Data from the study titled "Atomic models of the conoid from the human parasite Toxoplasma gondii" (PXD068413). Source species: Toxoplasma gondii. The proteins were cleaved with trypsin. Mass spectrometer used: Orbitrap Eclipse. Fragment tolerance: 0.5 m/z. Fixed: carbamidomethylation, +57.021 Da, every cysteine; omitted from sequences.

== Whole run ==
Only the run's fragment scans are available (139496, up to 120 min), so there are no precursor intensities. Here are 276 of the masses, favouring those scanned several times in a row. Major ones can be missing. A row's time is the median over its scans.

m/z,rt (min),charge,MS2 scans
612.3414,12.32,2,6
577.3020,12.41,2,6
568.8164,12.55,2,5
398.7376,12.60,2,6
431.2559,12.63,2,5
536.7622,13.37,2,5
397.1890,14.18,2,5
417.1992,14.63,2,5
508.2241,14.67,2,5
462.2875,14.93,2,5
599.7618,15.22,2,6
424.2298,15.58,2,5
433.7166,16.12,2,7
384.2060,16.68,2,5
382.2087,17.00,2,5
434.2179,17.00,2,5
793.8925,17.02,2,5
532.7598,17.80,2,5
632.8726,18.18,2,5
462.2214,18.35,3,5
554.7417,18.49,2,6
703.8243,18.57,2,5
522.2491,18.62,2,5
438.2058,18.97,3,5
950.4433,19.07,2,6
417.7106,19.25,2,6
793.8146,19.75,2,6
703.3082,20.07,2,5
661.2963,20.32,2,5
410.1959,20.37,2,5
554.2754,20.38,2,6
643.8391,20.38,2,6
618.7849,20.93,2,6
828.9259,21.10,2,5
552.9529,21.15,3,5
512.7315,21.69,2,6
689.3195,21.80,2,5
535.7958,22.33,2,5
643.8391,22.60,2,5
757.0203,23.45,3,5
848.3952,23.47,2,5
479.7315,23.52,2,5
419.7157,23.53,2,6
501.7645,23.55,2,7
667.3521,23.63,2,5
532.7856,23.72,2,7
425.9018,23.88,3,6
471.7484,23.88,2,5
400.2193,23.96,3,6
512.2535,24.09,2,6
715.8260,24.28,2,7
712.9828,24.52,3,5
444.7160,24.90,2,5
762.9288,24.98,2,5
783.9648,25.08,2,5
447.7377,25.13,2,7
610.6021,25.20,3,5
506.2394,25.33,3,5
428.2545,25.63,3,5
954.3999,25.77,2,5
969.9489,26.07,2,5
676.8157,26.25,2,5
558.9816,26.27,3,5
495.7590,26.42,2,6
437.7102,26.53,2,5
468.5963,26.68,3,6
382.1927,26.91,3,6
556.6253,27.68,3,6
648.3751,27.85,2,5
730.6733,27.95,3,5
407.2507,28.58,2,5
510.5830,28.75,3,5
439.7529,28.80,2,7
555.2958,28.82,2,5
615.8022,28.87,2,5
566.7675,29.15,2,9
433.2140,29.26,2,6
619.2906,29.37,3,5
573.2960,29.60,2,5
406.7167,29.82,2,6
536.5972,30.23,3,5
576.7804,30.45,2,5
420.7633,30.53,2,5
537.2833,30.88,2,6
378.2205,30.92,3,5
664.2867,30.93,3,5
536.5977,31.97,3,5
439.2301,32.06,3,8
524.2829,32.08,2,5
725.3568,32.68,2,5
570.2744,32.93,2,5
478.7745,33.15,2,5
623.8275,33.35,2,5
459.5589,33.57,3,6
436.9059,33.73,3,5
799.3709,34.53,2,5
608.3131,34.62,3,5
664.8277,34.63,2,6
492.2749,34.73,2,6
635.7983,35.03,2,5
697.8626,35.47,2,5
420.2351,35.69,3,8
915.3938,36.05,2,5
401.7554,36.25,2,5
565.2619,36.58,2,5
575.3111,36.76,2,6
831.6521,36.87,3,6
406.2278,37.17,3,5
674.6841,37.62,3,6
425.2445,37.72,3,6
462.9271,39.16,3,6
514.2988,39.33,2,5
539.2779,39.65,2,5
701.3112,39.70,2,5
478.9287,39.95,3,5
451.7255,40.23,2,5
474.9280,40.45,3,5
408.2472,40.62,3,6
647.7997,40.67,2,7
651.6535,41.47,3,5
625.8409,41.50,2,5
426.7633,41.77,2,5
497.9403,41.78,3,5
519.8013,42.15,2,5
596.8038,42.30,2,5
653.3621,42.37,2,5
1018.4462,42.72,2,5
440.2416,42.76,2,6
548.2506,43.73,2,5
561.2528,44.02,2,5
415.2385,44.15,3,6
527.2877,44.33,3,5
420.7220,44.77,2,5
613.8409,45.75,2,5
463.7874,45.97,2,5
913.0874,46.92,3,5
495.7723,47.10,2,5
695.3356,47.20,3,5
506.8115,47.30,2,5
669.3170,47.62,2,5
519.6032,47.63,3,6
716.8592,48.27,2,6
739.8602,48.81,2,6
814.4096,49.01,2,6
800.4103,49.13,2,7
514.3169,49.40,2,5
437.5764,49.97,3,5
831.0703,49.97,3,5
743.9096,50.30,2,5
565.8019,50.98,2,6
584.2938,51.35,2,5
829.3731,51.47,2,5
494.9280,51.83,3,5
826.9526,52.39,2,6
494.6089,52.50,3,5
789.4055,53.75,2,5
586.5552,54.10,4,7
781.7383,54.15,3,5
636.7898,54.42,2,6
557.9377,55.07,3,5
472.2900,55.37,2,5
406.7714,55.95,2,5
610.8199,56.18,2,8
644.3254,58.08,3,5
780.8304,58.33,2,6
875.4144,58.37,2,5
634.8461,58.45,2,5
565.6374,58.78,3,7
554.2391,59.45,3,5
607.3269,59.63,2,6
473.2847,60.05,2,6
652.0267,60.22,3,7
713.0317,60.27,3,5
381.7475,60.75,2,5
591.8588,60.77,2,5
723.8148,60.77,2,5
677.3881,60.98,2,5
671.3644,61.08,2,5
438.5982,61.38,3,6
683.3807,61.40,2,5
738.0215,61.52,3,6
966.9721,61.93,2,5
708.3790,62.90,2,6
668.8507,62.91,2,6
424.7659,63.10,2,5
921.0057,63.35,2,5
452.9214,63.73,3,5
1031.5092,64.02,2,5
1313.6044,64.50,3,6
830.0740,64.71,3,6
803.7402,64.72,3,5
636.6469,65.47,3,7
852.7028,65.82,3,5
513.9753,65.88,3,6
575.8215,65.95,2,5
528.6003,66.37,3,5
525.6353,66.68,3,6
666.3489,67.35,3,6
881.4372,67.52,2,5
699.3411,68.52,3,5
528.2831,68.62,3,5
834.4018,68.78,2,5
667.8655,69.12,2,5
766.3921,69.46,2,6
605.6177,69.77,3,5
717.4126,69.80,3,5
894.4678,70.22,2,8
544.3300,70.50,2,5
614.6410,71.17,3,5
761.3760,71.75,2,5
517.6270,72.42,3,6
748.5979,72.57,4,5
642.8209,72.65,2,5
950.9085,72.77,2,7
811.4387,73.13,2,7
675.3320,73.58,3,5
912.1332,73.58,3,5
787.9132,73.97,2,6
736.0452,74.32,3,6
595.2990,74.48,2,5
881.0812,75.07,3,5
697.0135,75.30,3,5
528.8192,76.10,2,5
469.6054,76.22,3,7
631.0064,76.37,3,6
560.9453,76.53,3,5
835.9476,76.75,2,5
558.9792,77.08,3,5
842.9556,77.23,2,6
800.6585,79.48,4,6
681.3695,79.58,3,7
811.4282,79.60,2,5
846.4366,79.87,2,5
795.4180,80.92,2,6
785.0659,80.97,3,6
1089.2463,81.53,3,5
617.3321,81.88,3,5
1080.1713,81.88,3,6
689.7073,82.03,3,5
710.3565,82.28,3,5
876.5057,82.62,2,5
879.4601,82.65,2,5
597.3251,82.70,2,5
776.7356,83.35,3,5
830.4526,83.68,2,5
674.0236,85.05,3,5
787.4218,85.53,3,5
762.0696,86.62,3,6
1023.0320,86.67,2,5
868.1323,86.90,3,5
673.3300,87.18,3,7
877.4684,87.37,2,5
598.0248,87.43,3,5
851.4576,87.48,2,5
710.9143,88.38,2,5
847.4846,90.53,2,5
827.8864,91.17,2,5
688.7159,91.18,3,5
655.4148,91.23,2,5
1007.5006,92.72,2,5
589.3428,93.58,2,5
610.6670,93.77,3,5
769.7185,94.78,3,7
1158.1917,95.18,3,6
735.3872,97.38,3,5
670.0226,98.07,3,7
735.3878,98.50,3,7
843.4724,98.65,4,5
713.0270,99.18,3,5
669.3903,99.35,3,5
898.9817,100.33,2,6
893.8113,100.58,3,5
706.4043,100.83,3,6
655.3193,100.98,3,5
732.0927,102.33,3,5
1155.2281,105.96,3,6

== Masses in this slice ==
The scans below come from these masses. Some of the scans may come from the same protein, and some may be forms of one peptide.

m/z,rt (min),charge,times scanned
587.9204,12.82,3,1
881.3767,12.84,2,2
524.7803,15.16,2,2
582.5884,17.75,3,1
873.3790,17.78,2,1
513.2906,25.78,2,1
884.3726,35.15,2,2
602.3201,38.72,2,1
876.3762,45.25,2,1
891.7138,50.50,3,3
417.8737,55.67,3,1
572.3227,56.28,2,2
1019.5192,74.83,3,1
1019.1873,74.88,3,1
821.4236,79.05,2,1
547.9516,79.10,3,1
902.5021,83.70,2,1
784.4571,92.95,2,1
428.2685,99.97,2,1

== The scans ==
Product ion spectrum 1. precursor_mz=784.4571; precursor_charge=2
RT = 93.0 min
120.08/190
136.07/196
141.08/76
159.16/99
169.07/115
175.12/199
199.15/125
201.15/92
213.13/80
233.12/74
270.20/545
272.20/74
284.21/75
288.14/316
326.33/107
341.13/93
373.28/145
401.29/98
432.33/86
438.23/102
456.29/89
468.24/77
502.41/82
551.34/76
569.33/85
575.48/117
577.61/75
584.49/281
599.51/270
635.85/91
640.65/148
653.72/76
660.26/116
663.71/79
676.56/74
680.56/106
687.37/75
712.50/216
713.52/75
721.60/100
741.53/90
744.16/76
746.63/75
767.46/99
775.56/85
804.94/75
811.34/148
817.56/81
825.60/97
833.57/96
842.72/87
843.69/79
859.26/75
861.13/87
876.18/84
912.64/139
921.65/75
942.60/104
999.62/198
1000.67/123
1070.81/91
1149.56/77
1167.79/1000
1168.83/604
Call: SSLLPASSLLPLVDR (very strong)
From: Uncharacterized protein (TGME49_236930, S8ET97)
Fragment assignments: y4 = 502.41, y5 = 599.51, y6 = 712.50, y7 = 825.60, y8 = 912.64, y9 = 999.62, y10 = 1070.81, y11 = 1167.79, y11 2+ = 584.49, b3 = 288.14, b4 = 401.29, b6 = 569.33, y2-H2O = 272.20, b3-H2O = 270.20, b6-H2O = 551.34, a4 = 373.28, b2 or y1 = 175.12, p-H2O 2+ = 775.56, y6 13C = 713.52, y9 13C = 1000.67, y11 13C = 1168.83

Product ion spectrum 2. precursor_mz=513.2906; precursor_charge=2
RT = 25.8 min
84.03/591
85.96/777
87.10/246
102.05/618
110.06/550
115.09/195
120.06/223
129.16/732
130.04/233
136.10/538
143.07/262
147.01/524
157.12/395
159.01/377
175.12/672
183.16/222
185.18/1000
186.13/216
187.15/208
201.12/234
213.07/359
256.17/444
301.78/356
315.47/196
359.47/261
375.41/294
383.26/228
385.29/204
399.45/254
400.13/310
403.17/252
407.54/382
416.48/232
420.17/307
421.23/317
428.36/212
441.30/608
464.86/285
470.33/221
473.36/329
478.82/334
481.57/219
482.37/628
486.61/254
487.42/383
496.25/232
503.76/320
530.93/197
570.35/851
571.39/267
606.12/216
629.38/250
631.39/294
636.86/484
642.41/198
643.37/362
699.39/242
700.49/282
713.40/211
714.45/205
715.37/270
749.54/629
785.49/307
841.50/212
Call: LAAAEPGGLAR (very strong)
From: Uncharacterized protein (TGME49_236930, S8ET97)
Fragment assignments: y1 = 175.12, y5 = 473.36, y6 = 570.35, y7 = 699.39, y9 = 841.50, y9 2+ = 421.23, b2 = 185.18, b3 = 256.17, a2 = 157.12, y6 13C = 571.39

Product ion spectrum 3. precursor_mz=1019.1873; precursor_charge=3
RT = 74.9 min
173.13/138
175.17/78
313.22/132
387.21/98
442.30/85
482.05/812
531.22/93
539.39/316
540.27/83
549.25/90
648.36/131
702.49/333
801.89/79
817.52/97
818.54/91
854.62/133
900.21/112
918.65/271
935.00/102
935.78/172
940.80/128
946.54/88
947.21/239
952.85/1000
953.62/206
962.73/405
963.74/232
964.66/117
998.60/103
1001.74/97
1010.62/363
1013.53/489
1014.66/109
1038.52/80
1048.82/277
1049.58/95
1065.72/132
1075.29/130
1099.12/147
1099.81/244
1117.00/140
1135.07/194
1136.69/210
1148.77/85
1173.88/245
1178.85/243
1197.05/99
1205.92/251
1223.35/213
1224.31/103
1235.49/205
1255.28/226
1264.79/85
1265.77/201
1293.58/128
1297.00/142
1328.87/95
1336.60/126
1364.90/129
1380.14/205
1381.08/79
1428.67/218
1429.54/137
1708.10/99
Call: SLPSSDNSATAGVAGSFGTATVDPGVALRPPR (strong)
From: Transmembrane protein (TGME49_263280, A0A125YWA3)
Fragment assignments: y1 = 175.17, y9 = 962.73, y9 2+ = 482.05, y10 2+ = 539.39, y19 2+ = 935.00, y22 2+ = 1048.82, y23 2+ = 1099.12, y24 2+ = 1135.07, y26 2+ = 1235.49, y28 2+ = 1336.60, y29 2+ = 1380.14, y30 2+ = 1428.67, y30 3+ = 952.85, b19 2+ = 854.62, b21 2+ = 940.80, b26 2+ = 1173.88, b23-H2O 2+ = 1038.52, a2 = 173.13, y9 13C = 963.74

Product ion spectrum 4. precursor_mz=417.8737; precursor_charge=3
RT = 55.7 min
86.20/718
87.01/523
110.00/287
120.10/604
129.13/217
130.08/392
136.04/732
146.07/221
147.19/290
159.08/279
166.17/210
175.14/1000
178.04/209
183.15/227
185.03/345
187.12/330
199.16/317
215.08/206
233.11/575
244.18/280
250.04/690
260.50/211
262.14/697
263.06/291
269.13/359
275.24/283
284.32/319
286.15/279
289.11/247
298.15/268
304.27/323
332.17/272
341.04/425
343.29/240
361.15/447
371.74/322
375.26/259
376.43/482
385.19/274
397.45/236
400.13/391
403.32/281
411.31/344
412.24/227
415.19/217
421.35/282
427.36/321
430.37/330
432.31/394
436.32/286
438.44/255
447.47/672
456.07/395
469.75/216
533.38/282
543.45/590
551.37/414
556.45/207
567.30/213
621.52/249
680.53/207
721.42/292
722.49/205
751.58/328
Call: no reliable match

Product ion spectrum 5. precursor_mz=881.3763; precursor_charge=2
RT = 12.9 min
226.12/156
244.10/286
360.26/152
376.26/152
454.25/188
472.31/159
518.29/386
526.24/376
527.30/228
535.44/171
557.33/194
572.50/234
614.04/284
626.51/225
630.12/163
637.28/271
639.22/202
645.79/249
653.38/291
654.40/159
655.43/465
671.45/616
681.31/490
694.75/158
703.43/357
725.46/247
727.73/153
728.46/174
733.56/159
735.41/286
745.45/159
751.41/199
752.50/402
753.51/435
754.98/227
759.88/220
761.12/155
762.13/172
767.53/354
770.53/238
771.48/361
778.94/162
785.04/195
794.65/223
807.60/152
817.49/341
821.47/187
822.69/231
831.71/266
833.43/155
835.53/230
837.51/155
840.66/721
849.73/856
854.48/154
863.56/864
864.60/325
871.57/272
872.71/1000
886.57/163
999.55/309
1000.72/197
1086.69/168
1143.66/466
Call: ENIDM[Oxidation]GSGATDHSAANR (very strong)
From: Transmembrane protein (TGME49_263280, A0A125YWA3)
Fragment assignments: y3 = 360.26, y5 = 518.29, y6 = 655.43, y7 = 770.53, y8 = 871.57, y10 = 999.55, y11 = 1086.69, y12 = 1143.66, y12 2+ = 572.50, y14 2+ = 703.43, y15 2+ = 759.88, b2 = 244.10, b4 = 472.31, y8-NH3 = 854.48, b2-H2O = 226.12, b4-H2O = 454.25, b7-H2O = 745.45, a7 = 735.41, p-H2O 2+ = 872.71, y10 13C = 1000.72

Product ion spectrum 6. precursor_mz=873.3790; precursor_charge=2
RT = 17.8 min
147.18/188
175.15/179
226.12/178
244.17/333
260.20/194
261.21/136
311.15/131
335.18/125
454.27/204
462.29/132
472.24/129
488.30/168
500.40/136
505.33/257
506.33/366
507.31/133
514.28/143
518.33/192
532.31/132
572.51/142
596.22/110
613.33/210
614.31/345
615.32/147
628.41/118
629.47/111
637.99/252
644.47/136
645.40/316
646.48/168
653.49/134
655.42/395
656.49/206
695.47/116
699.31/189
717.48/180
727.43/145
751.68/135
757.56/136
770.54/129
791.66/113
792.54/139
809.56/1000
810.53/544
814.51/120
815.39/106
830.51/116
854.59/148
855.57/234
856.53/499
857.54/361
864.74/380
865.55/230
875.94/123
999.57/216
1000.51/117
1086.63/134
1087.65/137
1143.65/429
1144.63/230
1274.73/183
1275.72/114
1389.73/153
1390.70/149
Compared with scan 5, this peptide measures about 15.99 Da lighter. Recurring here: scan 5's b4, y5, y6, y7, y10, y11, y12 and y12 2+. Moved by the same mass, divided by the ion's charge: scan 5's y14 2+ to 695.47.
Call: ENIDMGSGATDHSAANR (very strong)
From: Transmembrane protein (TGME49_263280, A0A125YWA3)
Fragment assignments: y1 = 175.15, y5 = 518.33, y6 = 655.42, y7 = 770.54, y10 = 999.57, y11 = 1086.63, y12 = 1143.65, y12 2+ = 572.51, y13 = 1274.73, y13 2+ = 637.99, y14 = 1389.73, y14 2+ = 695.47, b2 = 244.17, b4 = 472.24, b2-H2O = 226.12, b4-H2O = 454.27, y10 2+ or y5-H2O = 500.40, p-H2O 2+ = 864.74, y6 13C = 656.49, y10 13C = 1000.51, y12 13C = 1144.63, y13 13C = 1275.72, y14 13C = 1390.70

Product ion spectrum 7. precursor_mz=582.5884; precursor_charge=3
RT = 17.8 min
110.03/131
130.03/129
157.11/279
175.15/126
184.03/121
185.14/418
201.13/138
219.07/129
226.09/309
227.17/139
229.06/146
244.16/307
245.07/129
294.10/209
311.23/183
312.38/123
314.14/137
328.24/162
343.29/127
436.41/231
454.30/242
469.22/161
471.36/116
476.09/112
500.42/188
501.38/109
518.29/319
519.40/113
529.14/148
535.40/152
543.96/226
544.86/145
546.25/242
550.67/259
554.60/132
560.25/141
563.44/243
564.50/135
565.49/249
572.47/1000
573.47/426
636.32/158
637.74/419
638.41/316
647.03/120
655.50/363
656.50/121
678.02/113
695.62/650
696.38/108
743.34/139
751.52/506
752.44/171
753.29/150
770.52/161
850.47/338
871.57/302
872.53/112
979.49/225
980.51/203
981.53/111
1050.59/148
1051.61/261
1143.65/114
Same neutral mass as scan 6, at another charge and at about the same time. The peaks in common include that scan's y1, y5, y6, y7, y12, y12 2+, y13 2+ and y14 2+.
Call: ENIDMGSGATDHSAANR (very strong)
From: Transmembrane protein (TGME49_263280, A0A125YWA3)
Fragment assignments: y1 = 175.15, y5 = 518.29, y6 = 655.50, y7 = 770.52, y8 = 871.57, y8 2+ = 436.41, y11 2+ = 543.96, y12 = 1143.65, y12 2+ = 572.47, y13 2+ = 637.74, y14 2+ = 695.62, b2 = 244.16, b11 2+ = 546.25, y1-H2O = 157.11, y3-NH3 = 343.29, b2-H2O = 226.09, b4-H2O = 454.30, y10 2+ or y5-H2O = 500.42, Imm-H = 110.03, y5 13C = 519.40, y6 13C = 656.50, y8 13C = 872.53

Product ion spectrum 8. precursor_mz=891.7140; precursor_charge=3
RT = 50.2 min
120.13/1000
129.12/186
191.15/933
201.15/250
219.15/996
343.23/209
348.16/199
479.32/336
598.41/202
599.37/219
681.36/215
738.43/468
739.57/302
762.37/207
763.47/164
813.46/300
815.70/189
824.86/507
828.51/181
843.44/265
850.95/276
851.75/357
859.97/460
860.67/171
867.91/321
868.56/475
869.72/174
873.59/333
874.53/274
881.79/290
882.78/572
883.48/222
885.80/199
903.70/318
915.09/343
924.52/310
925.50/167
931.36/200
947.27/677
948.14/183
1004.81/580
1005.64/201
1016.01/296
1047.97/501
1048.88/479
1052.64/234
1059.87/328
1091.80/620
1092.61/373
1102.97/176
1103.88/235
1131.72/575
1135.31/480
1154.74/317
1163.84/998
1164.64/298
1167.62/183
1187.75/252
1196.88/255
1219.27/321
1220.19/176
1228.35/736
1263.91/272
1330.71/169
Call: FAEGSSSDSASGLM[Oxidation]YDKWGSDTSSGK (very strong)
From: Transmembrane protein (TGME49_263280, A0A125YWA3)
Fragment assignments: y5 = 479.32, y7 = 681.36, y8 = 738.43, y9 = 924.52, y10 = 1052.64, y11 = 1167.62, y12 = 1330.71, y15 2+ = 824.86, y16 2+ = 867.91, y17 2+ = 903.70, y18 2+ = 947.27, y19 2+ = 1004.81, y20 2+ = 1047.97, y21 2+ = 1091.80, y22 2+ = 1135.31, y23 2+ = 1163.84, y24 2+ = 1228.35, b2 = 219.15, b3 = 348.16, y1-H2O = 129.12, b2-H2O = 201.15, a2 = 191.15, y25 2+ or b25 2+ = 1263.91, p-H2O 3+ = 885.80, Imm-F = 120.13, y9 13C = 925.50

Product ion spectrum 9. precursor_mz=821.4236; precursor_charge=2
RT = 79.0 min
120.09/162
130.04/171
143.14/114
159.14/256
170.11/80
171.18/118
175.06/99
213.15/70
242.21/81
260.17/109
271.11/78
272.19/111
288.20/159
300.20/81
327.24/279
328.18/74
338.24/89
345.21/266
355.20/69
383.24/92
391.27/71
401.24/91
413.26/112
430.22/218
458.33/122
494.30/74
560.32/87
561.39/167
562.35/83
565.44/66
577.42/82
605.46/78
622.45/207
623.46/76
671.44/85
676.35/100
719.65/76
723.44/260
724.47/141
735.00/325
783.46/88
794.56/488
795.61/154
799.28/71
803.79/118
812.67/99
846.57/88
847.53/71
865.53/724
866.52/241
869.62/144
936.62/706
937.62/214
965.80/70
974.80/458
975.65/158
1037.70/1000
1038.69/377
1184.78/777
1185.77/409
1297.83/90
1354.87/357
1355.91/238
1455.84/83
Call: WTGLFTAAATGAGVYR (very strong)
From: Transmembrane protein (TGME49_263280, A0A125YWA3)
Fragment assignments: y2 = 338.24, y4 = 494.30, y5 = 565.44, y6 = 622.45, y7 = 723.44, y8 = 794.56, y9 = 865.53, y10 = 936.62, y11 = 1037.70, y12 = 1184.78, y13 = 1297.83, y14 = 1354.87, y15 = 1455.84, b2 = 288.20, b3 = 345.21, b4 = 458.33, y15-H2O 2+ = 719.65, b3-H2O = 327.24, a2 = 260.17, a5 = 577.42, p-H2O 2+ = 812.67, Imm-F = 120.09, y6 13C = 623.46, y7 13C = 724.47, y8 13C = 795.61, y9 13C = 866.52, y10 13C = 937.62, y11 13C = 1038.69, y12 13C = 1185.77, y14 13C = 1355.91

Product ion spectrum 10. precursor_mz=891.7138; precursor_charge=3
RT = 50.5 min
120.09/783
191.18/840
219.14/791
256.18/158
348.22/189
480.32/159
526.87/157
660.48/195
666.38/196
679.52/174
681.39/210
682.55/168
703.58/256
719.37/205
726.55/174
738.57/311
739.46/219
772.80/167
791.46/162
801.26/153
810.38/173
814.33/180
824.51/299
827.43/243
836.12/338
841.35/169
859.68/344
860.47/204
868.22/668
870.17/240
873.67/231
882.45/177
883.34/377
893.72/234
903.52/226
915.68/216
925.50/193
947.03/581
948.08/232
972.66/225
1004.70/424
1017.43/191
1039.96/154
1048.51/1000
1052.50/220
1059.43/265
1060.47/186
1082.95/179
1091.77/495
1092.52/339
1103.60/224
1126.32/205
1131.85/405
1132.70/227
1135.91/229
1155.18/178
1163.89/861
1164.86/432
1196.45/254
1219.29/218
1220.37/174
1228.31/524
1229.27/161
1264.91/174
The same precursor as scan 8 and at about the same time. Recurring here: scan 8's y10, y15 2+, y17 2+, y18 2+, y19 2+, y21 2+, y23 2+ and y24 2+.
Call: FAEGSSSDSASGLM[Oxidation]YDKWGSDTSSGK (very strong)
From: Transmembrane protein (TGME49_263280, A0A125YWA3)
Fragment assignments: y7 = 681.39, y10 = 1052.50, y10 2+ = 526.87, y15 2+ = 824.51, y17 2+ = 903.52, y18 2+ = 947.03, y19 2+ = 1004.70, y21 2+ = 1091.77, y23 2+ = 1163.89, y24 2+ = 1228.31, b2 = 219.14, b3 = 348.22, b7 = 666.38, b13 = 1196.45, a2 = 191.18, b9 or y16 2+ = 868.22, Imm-F = 120.09

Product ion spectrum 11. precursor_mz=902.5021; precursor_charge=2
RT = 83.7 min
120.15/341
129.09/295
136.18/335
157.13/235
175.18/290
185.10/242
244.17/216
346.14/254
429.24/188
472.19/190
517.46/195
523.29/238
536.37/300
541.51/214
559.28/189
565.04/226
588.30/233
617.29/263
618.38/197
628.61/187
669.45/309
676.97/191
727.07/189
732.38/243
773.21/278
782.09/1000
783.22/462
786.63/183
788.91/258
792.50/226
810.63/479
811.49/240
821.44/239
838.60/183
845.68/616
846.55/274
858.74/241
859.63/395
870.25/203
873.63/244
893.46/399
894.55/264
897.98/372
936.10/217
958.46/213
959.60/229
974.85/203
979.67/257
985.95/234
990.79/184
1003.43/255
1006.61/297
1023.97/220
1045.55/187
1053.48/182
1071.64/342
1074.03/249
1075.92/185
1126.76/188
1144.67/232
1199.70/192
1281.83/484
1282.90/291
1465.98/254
Call: SPGPPSPLLLSVAGDQLR (very strong)
From: Uncharacterized protein (TGME49_236930, S8ET97)
Fragment assignments: y1 = 175.18, y5 = 588.30, y8 = 845.68, y9 = 958.46, y10 = 1071.64, y10 2+ = 536.37, y12 = 1281.83, y14 = 1465.98, y15 2+ = 782.09, y16 2+ = 810.63, b2 = 185.10, b6 = 523.29, b9 = 846.55, b10 = 959.60, y15-H2O 2+ = 773.21, a2 = 157.13, p-H2O 2+ = 893.46, y12 13C = 1282.90

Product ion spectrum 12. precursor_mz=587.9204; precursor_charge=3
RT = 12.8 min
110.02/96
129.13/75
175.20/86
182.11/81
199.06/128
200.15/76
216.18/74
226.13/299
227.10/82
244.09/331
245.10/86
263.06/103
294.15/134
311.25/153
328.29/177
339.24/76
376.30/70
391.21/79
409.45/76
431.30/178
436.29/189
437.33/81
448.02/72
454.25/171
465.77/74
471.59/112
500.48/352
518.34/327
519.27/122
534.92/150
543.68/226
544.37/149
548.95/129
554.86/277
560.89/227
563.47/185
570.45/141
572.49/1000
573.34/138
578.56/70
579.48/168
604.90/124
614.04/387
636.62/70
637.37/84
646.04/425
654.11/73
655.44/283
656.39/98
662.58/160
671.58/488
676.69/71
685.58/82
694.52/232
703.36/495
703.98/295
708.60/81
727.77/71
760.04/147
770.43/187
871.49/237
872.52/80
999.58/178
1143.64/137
The same neutral mass as scan 5, in a different charge state and at about the same time. Recurring here: that scan's y6, y7, y8, y10, y12, y12 2+, y14 2+ and y15 2+.
Call: ENIDM[Oxidation]GSGATDHSAANR (very strong)
From: Transmembrane protein (TGME49_263280, A0A125YWA3)
Fragment assignments: y1 = 175.20, y4 = 431.30, y5 = 518.34, y6 = 655.44, y7 = 770.43, y8 = 871.49, y8 2+ = 436.29, y10 = 999.58, y10 2+ = 500.48, y11 2+ = 543.68, y12 = 1143.64, y12 2+ = 572.49, y13 2+ = 646.04, y14 2+ = 703.36, y15 2+ = 760.04, b2 = 244.09, y11-H2O 2+ = 534.92, y12-H2O 2+ = 563.47, y14-H2O 2+ = 694.52, b2-H2O = 226.13, b3-H2O = 339.24, b4-H2O = 454.25, b12-H2O 2+ = 614.04, Imm-H = 110.02, y5 13C = 519.27, y6 13C = 656.39, y8 13C = 872.52

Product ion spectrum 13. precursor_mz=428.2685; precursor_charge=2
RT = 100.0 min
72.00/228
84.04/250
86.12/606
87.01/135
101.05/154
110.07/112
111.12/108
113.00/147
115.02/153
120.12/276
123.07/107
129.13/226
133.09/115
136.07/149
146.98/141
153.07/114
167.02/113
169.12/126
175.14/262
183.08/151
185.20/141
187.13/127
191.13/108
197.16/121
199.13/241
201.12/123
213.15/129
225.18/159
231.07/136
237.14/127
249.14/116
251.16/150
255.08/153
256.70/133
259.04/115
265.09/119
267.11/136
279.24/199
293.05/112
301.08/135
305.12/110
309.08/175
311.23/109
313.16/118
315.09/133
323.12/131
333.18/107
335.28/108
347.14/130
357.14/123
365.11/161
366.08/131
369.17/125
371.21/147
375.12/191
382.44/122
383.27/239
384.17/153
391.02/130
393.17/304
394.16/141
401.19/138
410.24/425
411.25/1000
Call: unassigned

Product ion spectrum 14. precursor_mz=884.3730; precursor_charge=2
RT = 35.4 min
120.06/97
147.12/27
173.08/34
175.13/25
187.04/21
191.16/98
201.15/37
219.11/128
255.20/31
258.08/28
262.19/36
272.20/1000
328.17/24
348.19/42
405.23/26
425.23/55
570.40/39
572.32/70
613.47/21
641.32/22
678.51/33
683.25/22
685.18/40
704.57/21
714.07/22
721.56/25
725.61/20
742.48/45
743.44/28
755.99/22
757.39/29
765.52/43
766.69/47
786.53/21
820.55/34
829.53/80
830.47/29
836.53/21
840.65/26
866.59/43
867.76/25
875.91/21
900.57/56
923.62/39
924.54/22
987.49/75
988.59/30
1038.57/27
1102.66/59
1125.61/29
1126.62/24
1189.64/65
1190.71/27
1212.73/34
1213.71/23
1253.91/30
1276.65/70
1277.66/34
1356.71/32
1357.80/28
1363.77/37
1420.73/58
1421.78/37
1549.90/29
Compared with scan 10, the neutral mass is about 905.39 Da lighter. The peaks in common include that scan's b2 and b3. Shifted by that mass: that scan's y10 to 147.12 (y1 here).
Call: FAEGSSSDSASGLM[Oxidation]YDK (very strong)
From: Transmembrane protein (TGME49_263280, A0A125YWA3)
Fragment assignments: y1 = 147.12, y2 = 262.19, y3 = 425.23, y4 = 572.32, y6 = 742.48, y7 = 829.53, y8 = 900.57, y9 = 987.49, y10 = 1102.66, y11 = 1189.64, y12 = 1276.65, y13 = 1363.77, y14 = 1420.73, y15 = 1549.90, b2 = 219.11, b3 = 348.19, b4 = 405.23, b2-H2O = 201.15, a2 = 191.16, y6 13C = 743.44, y7 13C = 830.47, y9 13C = 988.59, y11 13C = 1190.71, y12 13C = 1277.66, y14 13C = 1421.78

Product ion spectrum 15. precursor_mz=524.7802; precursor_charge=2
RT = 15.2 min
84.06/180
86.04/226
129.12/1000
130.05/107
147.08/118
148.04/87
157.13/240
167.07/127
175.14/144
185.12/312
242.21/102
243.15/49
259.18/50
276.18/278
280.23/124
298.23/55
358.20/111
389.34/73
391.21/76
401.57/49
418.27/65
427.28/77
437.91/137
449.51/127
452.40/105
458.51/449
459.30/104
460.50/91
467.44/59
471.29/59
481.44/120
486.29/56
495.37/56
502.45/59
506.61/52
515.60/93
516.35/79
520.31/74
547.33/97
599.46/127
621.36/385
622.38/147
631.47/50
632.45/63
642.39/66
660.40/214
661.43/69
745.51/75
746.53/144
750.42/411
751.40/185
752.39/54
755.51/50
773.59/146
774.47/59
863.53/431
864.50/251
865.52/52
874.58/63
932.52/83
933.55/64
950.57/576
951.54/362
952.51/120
Call: SSKDEILKE (very strong)
From: Transmembrane protein (TGME49_263280, A0A125YWA3)
Fragment assignments: y2 = 276.18, y3 = 389.34, y4 = 502.45, y5 = 631.47, y6 = 746.53, y7 = 874.58, y7 2+ = 437.91, y8 2+ = 481.44, b2 = 175.14, b4 = 418.27, b5 = 547.33, b6 = 660.40, b7 = 773.59, y2-NH3 = 259.18, b2-H2O = 157.13, b6-H2O = 642.39, b7-H2O = 755.51, a2 = 147.08, a6 = 632.45, a7 = 745.51, Imm-L/I = 86.04, b6 13C = 661.43, b7 13C = 774.47

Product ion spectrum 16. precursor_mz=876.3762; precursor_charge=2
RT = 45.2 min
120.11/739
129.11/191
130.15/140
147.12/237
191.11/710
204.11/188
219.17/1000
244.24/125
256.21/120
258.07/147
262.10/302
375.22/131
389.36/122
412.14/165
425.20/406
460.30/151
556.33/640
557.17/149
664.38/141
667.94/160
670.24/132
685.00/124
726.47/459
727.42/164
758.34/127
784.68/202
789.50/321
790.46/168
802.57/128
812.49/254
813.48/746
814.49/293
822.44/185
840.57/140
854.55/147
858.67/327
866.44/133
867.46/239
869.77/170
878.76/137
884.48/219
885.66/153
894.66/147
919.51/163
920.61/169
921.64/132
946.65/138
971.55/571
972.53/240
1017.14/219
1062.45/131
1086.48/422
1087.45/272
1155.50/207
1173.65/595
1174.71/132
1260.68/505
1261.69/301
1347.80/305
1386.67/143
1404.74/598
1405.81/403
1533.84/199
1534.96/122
Compared with scan 14, this peptide measures about 15.99 Da lighter. Shared peaks include scan 14's b2, y1, y2 and y3. Shifted by that mass: that scan's y4 to 556.33, y6 to 726.47, y7 to 813.48, y8 to 884.48, y9 to 971.55.
Call: FAEGSSSDSASGLMYDK (very strong)
From: Transmembrane protein (TGME49_263280, A0A125YWA3)
Fragment assignments: y1 = 147.12, y2 = 262.10, y3 = 425.20, y4 = 556.33, y6 = 726.47, y7 = 813.48, y8 = 884.48, y9 = 971.55, y10 = 1086.48, y11 = 1173.65, y12 = 1260.68, y13 = 1347.80, y14 = 1404.74, y15 = 1533.84, b2 = 219.17, y1-H2O = 129.11, y2-H2O = 244.24, y8-H2O = 866.44, y11-H2O = 1155.50, y14-H2O = 1386.67, a2 = 191.11, y4 13C = 557.17, y6 13C = 727.42, y7 13C = 814.49, y8 13C = 885.66, y9 13C = 972.53, y10 13C = 1087.45, y11 13C = 1174.71, y12 13C = 1261.69, y14 13C = 1405.81, y15 13C = 1534.96

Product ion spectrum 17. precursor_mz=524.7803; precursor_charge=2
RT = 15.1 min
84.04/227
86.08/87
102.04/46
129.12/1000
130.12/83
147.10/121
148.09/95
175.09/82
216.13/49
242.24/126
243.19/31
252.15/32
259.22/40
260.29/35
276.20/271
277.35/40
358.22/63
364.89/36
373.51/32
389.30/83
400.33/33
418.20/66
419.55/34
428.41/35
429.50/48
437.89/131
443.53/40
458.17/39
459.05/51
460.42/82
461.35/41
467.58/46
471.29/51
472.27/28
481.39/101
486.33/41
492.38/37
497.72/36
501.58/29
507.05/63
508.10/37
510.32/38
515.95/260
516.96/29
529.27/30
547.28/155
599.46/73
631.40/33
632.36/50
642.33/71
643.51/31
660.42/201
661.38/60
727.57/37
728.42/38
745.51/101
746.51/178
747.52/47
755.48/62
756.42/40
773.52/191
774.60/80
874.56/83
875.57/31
Same precursor as scan 15 and at about the same time. The peaks in common include scan 15's b7, y2, y3, y5, y6, y7, y7 2+ and y8 2+.
Call: SSKDEILKE (very strong)
From: Transmembrane protein (TGME49_263280, A0A125YWA3)
Fragment assignments: y1 = 148.09, y2 = 276.20, y3 = 389.30, y5 = 631.40, y6 = 746.51, y7 = 874.56, y7 2+ = 437.89, y8 2+ = 481.39, b2 = 175.09, b4 = 418.20, b5 = 547.28, b6 = 660.42, b7 = 773.52, y2-NH3 = 259.22, y6-H2O = 728.42, b4-H2O = 400.33, b5-H2O = 529.27, b6-H2O = 642.33, b7-H2O = 755.48, a2 = 147.10, a6 = 632.36, p-H2O 2+ = 515.95, Imm-L/I = 86.08, b6-H2O 13C = 643.51, b6 13C = 661.38, y6 13C = 747.52, b7 13C = 774.60, y7 13C = 875.57

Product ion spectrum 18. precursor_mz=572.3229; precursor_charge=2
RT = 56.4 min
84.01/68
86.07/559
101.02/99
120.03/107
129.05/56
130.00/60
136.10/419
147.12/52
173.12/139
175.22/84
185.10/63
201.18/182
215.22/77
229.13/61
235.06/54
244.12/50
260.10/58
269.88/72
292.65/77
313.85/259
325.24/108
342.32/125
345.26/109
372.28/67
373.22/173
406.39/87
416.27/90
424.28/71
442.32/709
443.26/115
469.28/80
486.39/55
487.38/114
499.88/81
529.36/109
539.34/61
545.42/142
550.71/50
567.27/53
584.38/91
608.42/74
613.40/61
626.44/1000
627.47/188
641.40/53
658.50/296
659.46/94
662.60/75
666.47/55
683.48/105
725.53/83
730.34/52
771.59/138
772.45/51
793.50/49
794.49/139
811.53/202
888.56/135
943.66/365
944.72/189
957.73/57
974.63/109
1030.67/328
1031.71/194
Call: ISGDILEIQR (very strong)
From: Transmembrane protein (TGME49_263280, A0A125YWA3)
Fragment assignments: y1 = 175.22, y3 = 416.27, y4 = 545.42, y5 = 658.50, y6 = 771.59, y8 = 943.66, y9 = 1030.67, b2 = 201.18, b4 = 373.22, b5 = 486.39, y5-NH3 = 641.40, b5-NH3 = 469.28, a2 = 173.12, a4 = 345.26, y5 13C = 659.46, y6 13C = 772.45, y8 13C = 944.72, y9 13C = 1031.71

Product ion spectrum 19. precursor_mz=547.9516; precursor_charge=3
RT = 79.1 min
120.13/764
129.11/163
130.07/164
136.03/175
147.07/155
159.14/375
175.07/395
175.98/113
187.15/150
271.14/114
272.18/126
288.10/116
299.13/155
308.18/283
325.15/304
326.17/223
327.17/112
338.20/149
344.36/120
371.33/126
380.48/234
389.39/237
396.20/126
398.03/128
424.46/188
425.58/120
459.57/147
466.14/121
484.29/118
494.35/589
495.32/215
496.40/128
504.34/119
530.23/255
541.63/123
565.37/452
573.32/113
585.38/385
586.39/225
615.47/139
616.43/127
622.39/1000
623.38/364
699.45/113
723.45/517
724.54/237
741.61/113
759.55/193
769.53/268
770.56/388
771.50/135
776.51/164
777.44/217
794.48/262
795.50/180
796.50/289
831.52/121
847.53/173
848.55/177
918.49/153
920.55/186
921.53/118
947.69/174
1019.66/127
The same neutral mass as scan 9, at another charge and at about the same time. Recurring here: that scan's b2, y2, y4, y5, y6, y7 and y8.
Call: WTGLFTAAATGAGVYR (very strong)
From: Transmembrane protein (TGME49_263280, A0A125YWA3)
Fragment assignments: y1 = 175.07, y2 = 338.20, y4 = 494.35, y5 = 565.37, y6 = 622.39, y7 = 723.45, y8 = 794.48, y8 2+ = 398.03, b2 = 288.10, b7 = 777.44, b8 = 848.55, Imm-F = 120.13, Imm-Y = 136.03, Imm-W = 159.14, y4 13C = 495.32, y6 13C = 623.38, y7 13C = 724.54

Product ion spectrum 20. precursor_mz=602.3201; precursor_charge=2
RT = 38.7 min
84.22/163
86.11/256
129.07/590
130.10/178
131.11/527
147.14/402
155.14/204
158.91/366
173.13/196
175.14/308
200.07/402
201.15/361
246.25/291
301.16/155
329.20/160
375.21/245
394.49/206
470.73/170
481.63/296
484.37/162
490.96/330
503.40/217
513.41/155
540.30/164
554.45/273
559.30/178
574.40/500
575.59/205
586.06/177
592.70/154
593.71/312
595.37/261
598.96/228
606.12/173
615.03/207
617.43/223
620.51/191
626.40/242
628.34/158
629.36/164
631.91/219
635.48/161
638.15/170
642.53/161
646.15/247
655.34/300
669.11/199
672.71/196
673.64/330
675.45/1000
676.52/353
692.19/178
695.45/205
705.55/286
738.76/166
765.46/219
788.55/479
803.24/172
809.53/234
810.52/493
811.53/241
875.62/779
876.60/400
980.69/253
Call: AGAESLTAQLSR (very strong)
From: Cell-cycle-control protein (Translation regulation), putative (TGME49_320430, A0A125YY09)
Fragment assignments: y1 = 175.14, y3 = 375.21, y4 = 503.40, y5 = 574.40, y6 = 675.45, y7 = 788.55, y8 = 875.62, b2 = 129.07, b3 = 200.07, b4 = 329.20, a4 = 301.16, p-H2O 2+ = 593.71, Imm-L/I = 86.11, y5 13C = 575.59, y6 13C = 676.52, y8 13C = 876.60

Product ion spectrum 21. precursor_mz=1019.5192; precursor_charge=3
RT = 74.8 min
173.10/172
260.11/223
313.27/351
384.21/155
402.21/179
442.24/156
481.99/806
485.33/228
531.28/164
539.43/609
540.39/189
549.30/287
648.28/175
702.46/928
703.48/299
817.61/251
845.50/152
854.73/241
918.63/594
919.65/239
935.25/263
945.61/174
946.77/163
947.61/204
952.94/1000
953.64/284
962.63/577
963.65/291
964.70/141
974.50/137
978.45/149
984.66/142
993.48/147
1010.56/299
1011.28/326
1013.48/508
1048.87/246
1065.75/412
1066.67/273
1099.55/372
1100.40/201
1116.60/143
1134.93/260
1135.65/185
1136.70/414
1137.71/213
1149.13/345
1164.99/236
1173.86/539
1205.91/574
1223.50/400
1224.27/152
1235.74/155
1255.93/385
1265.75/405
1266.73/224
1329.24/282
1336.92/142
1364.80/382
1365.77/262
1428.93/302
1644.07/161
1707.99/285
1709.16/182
Call: SLPSSDN[Deamidated]SATAGVAGSFGTATVDPGVALRPPR (very weak) or SLPSSDNSATAGVAGSFGTATVDPGVALRPPR isolated at M+1 (very weak)
From: Transmembrane protein (TGME49_263280, A0A125YWA3), if the peptide is right
Fragment assignments under the best match: y9 = 962.63, y9 2+ = 481.99, y10 2+ = 539.43, y19 2+ = 935.25, y20 2+ = 984.66, y22 2+ = 1048.87, y23 2+ = 1099.55, y24 2+ = 1134.93, y26 2+ = 1235.74, y28 2+ = 1336.92, y30 2+ = 1428.93, y30 3+ = 952.94, b19 2+ = 854.73, y9-NH3 = 945.61, a2 = 173.10, b16 2+ or b7 = 702.46, y9 13C = 963.65

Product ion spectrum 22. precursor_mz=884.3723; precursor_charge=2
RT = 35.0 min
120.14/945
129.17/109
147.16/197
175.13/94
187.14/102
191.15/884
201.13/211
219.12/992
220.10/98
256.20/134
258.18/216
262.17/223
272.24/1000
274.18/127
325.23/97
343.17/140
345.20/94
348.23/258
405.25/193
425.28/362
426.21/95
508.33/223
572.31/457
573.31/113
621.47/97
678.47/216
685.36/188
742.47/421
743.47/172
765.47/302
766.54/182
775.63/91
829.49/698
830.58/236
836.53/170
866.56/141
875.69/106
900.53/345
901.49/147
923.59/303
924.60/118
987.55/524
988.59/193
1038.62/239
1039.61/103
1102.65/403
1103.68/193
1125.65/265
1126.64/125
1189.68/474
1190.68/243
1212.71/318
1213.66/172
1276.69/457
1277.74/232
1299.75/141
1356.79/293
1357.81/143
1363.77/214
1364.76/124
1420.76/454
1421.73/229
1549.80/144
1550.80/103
Same precursor as scan 14 and at about the same time. The peaks in common include that scan's y8, y9, y10, y11, y12, y13, y14 and y15.
Call: FAEGSSSDSASGLM[Oxidation]YDK (very strong)
From: Transmembrane protein (TGME49_263280, A0A125YWA3)
Fragment assignments: y1 = 147.16, y2 = 262.17, y3 = 425.28, y4 = 572.31, y5 = 685.36, y6 = 742.47, y7 = 829.49, y8 = 900.53, y9 = 987.55, y10 = 1102.65, y11 = 1189.68, y12 = 1276.69, y13 = 1363.77, y14 = 1420.76, y15 = 1549.80, y15 2+ = 775.63, b2 = 219.12, b3 = 348.23, b4 = 405.25, y1-H2O = 129.17, b2-H2O = 201.13, a2 = 191.15, p-H2O 2+ = 875.69, y3 13C = 426.21, y4 13C = 573.31, y6 13C = 743.47, y7 13C = 830.58, y8 13C = 901.49, y9 13C = 988.59, y10 13C = 1103.68, y11 13C = 1190.68, y12 13C = 1277.74, y13 13C = 1364.76, y14 13C = 1421.73, y15 13C = 1550.80

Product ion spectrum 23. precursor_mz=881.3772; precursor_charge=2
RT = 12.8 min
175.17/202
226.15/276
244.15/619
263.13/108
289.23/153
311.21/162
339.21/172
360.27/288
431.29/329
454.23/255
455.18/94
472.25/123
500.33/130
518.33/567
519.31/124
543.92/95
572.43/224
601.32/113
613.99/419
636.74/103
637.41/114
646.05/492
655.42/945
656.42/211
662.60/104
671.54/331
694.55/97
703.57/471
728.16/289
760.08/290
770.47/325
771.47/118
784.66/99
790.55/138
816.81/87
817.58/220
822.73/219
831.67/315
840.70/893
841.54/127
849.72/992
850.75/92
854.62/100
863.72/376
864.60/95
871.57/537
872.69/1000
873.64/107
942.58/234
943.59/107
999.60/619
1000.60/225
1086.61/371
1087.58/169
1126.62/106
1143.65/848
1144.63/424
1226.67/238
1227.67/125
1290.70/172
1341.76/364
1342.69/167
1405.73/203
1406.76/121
Same neutral mass as scan 12, in a different charge state and at about the same time. Shared peaks include that scan's y8, y10, y11 2+, y12, y12 2+, y13 2+, y14 2+ and y15 2+.
Call: ENIDM[Oxidation]GSGATDHSAANR (very strong)
From: Transmembrane protein (TGME49_263280, A0A125YWA3)
Fragment assignments: y1 = 175.17, y2 = 289.23, y3 = 360.27, y4 = 431.29, y5 = 518.33, y6 = 655.42, y7 = 770.47, y8 = 871.57, y9 = 942.58, y10 = 999.60, y11 = 1086.61, y11 2+ = 543.92, y12 = 1143.65, y12 2+ = 572.43, y13 = 1290.70, y13 2+ = 646.05, y14 = 1405.73, y14 2+ = 703.57, y15 2+ = 760.08, b2 = 244.15, b4 = 472.25, y6-H2O = 637.41, y12-NH3 = 1126.62, y14-H2O 2+ = 694.55, b2-H2O = 226.15, b3-H2O = 339.21, b4-H2O = 454.23, b5-H2O = 601.32, b12-H2O = 1226.67, y5-H2O or y10 2+ = 500.33, p-H2O 2+ = 872.69, y5 13C = 519.31, y6 13C = 656.42, y7 13C = 771.47, y9 13C = 943.59, y10 13C = 1000.60, y11 13C = 1087.58, y12 13C = 1144.63, b12-H2O 13C = 1227.67, y14 13C = 1406.76

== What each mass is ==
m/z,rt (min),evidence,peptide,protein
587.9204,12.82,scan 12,ENIDM[Oxidation]GSGATDHSAANR,Transmembrane protein (A0A125YWA3)
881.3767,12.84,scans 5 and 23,ENIDM[Oxidation]GSGATDHSAANR,Transmembrane protein (A0A125YWA3)
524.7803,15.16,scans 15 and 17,SSKDEILKE,Transmembrane protein (A0A125YWA3)
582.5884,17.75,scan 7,ENIDMGSGATDHSAANR,Transmembrane protein (A0A125YWA3)
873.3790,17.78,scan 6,ENIDMGSGATDHSAANR,Transmembrane protein (A0A125YWA3)
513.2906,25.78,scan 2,LAAAEPGGLAR,Uncharacterized protein (S8ET97)
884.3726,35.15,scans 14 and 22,FAEGSSSDSASGLM[Oxidation]YDK,Transmembrane protein (A0A125YWA3)
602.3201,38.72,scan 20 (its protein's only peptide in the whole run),AGAESLTAQLSR,"Cell-cycle-control protein (Translation regulation), putative (A0A125YY09) (rests on one peptide)"
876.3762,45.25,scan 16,FAEGSSSDSASGLMYDK,Transmembrane protein (A0A125YWA3)
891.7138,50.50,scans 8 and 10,FAEGSSSDSASGLM[Oxidation]YDKWGSDTSSGK,Transmembrane protein (A0A125YWA3)
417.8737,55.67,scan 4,no label,-
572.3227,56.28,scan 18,ISGDILEIQR,Transmembrane protein (A0A125YWA3)
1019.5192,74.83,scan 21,SLPSSDN[Deamidated]SATAGVAGSFGTATVDPGVALRPPR (only a guess),"Transmembrane protein (A0A125YWA3), if the peptide is right"
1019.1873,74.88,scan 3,SLPSSDNSATAGVAGSFGTATVDPGVALRPPR,Transmembrane protein (A0A125YWA3)
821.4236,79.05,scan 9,WTGLFTAAATGAGVYR,Transmembrane protein (A0A125YWA3)
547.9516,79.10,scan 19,WTGLFTAAATGAGVYR,Transmembrane protein (A0A125YWA3)
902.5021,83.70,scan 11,SPGPPSPLLLSVAGDQLR,Uncharacterized protein (S8ET97)
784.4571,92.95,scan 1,SSLLPASSLLPLVDR,Uncharacterized protein (S8ET97)
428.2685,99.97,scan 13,no label,-

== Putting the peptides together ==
- Scans 1, 2 and 11: 3 peptides of Uncharacterized protein (TGME49_236930, S8ET97). These scans cover residues 1502-1519, 1863-1877 and 2453-2463 of its 5660 residues.
- Scans 3, 5, 6, 7, 8, 9, 10, 12, 14, 15, 16, 17, 18, 19, 22 and 23: 7 peptides of Transmembrane protein (TGME49_263280, A0A125YWA3). These scans cover residues 7-55, 86-101, 142-151 and 201-235 of its 235 residues. Scan 21 may belong here too.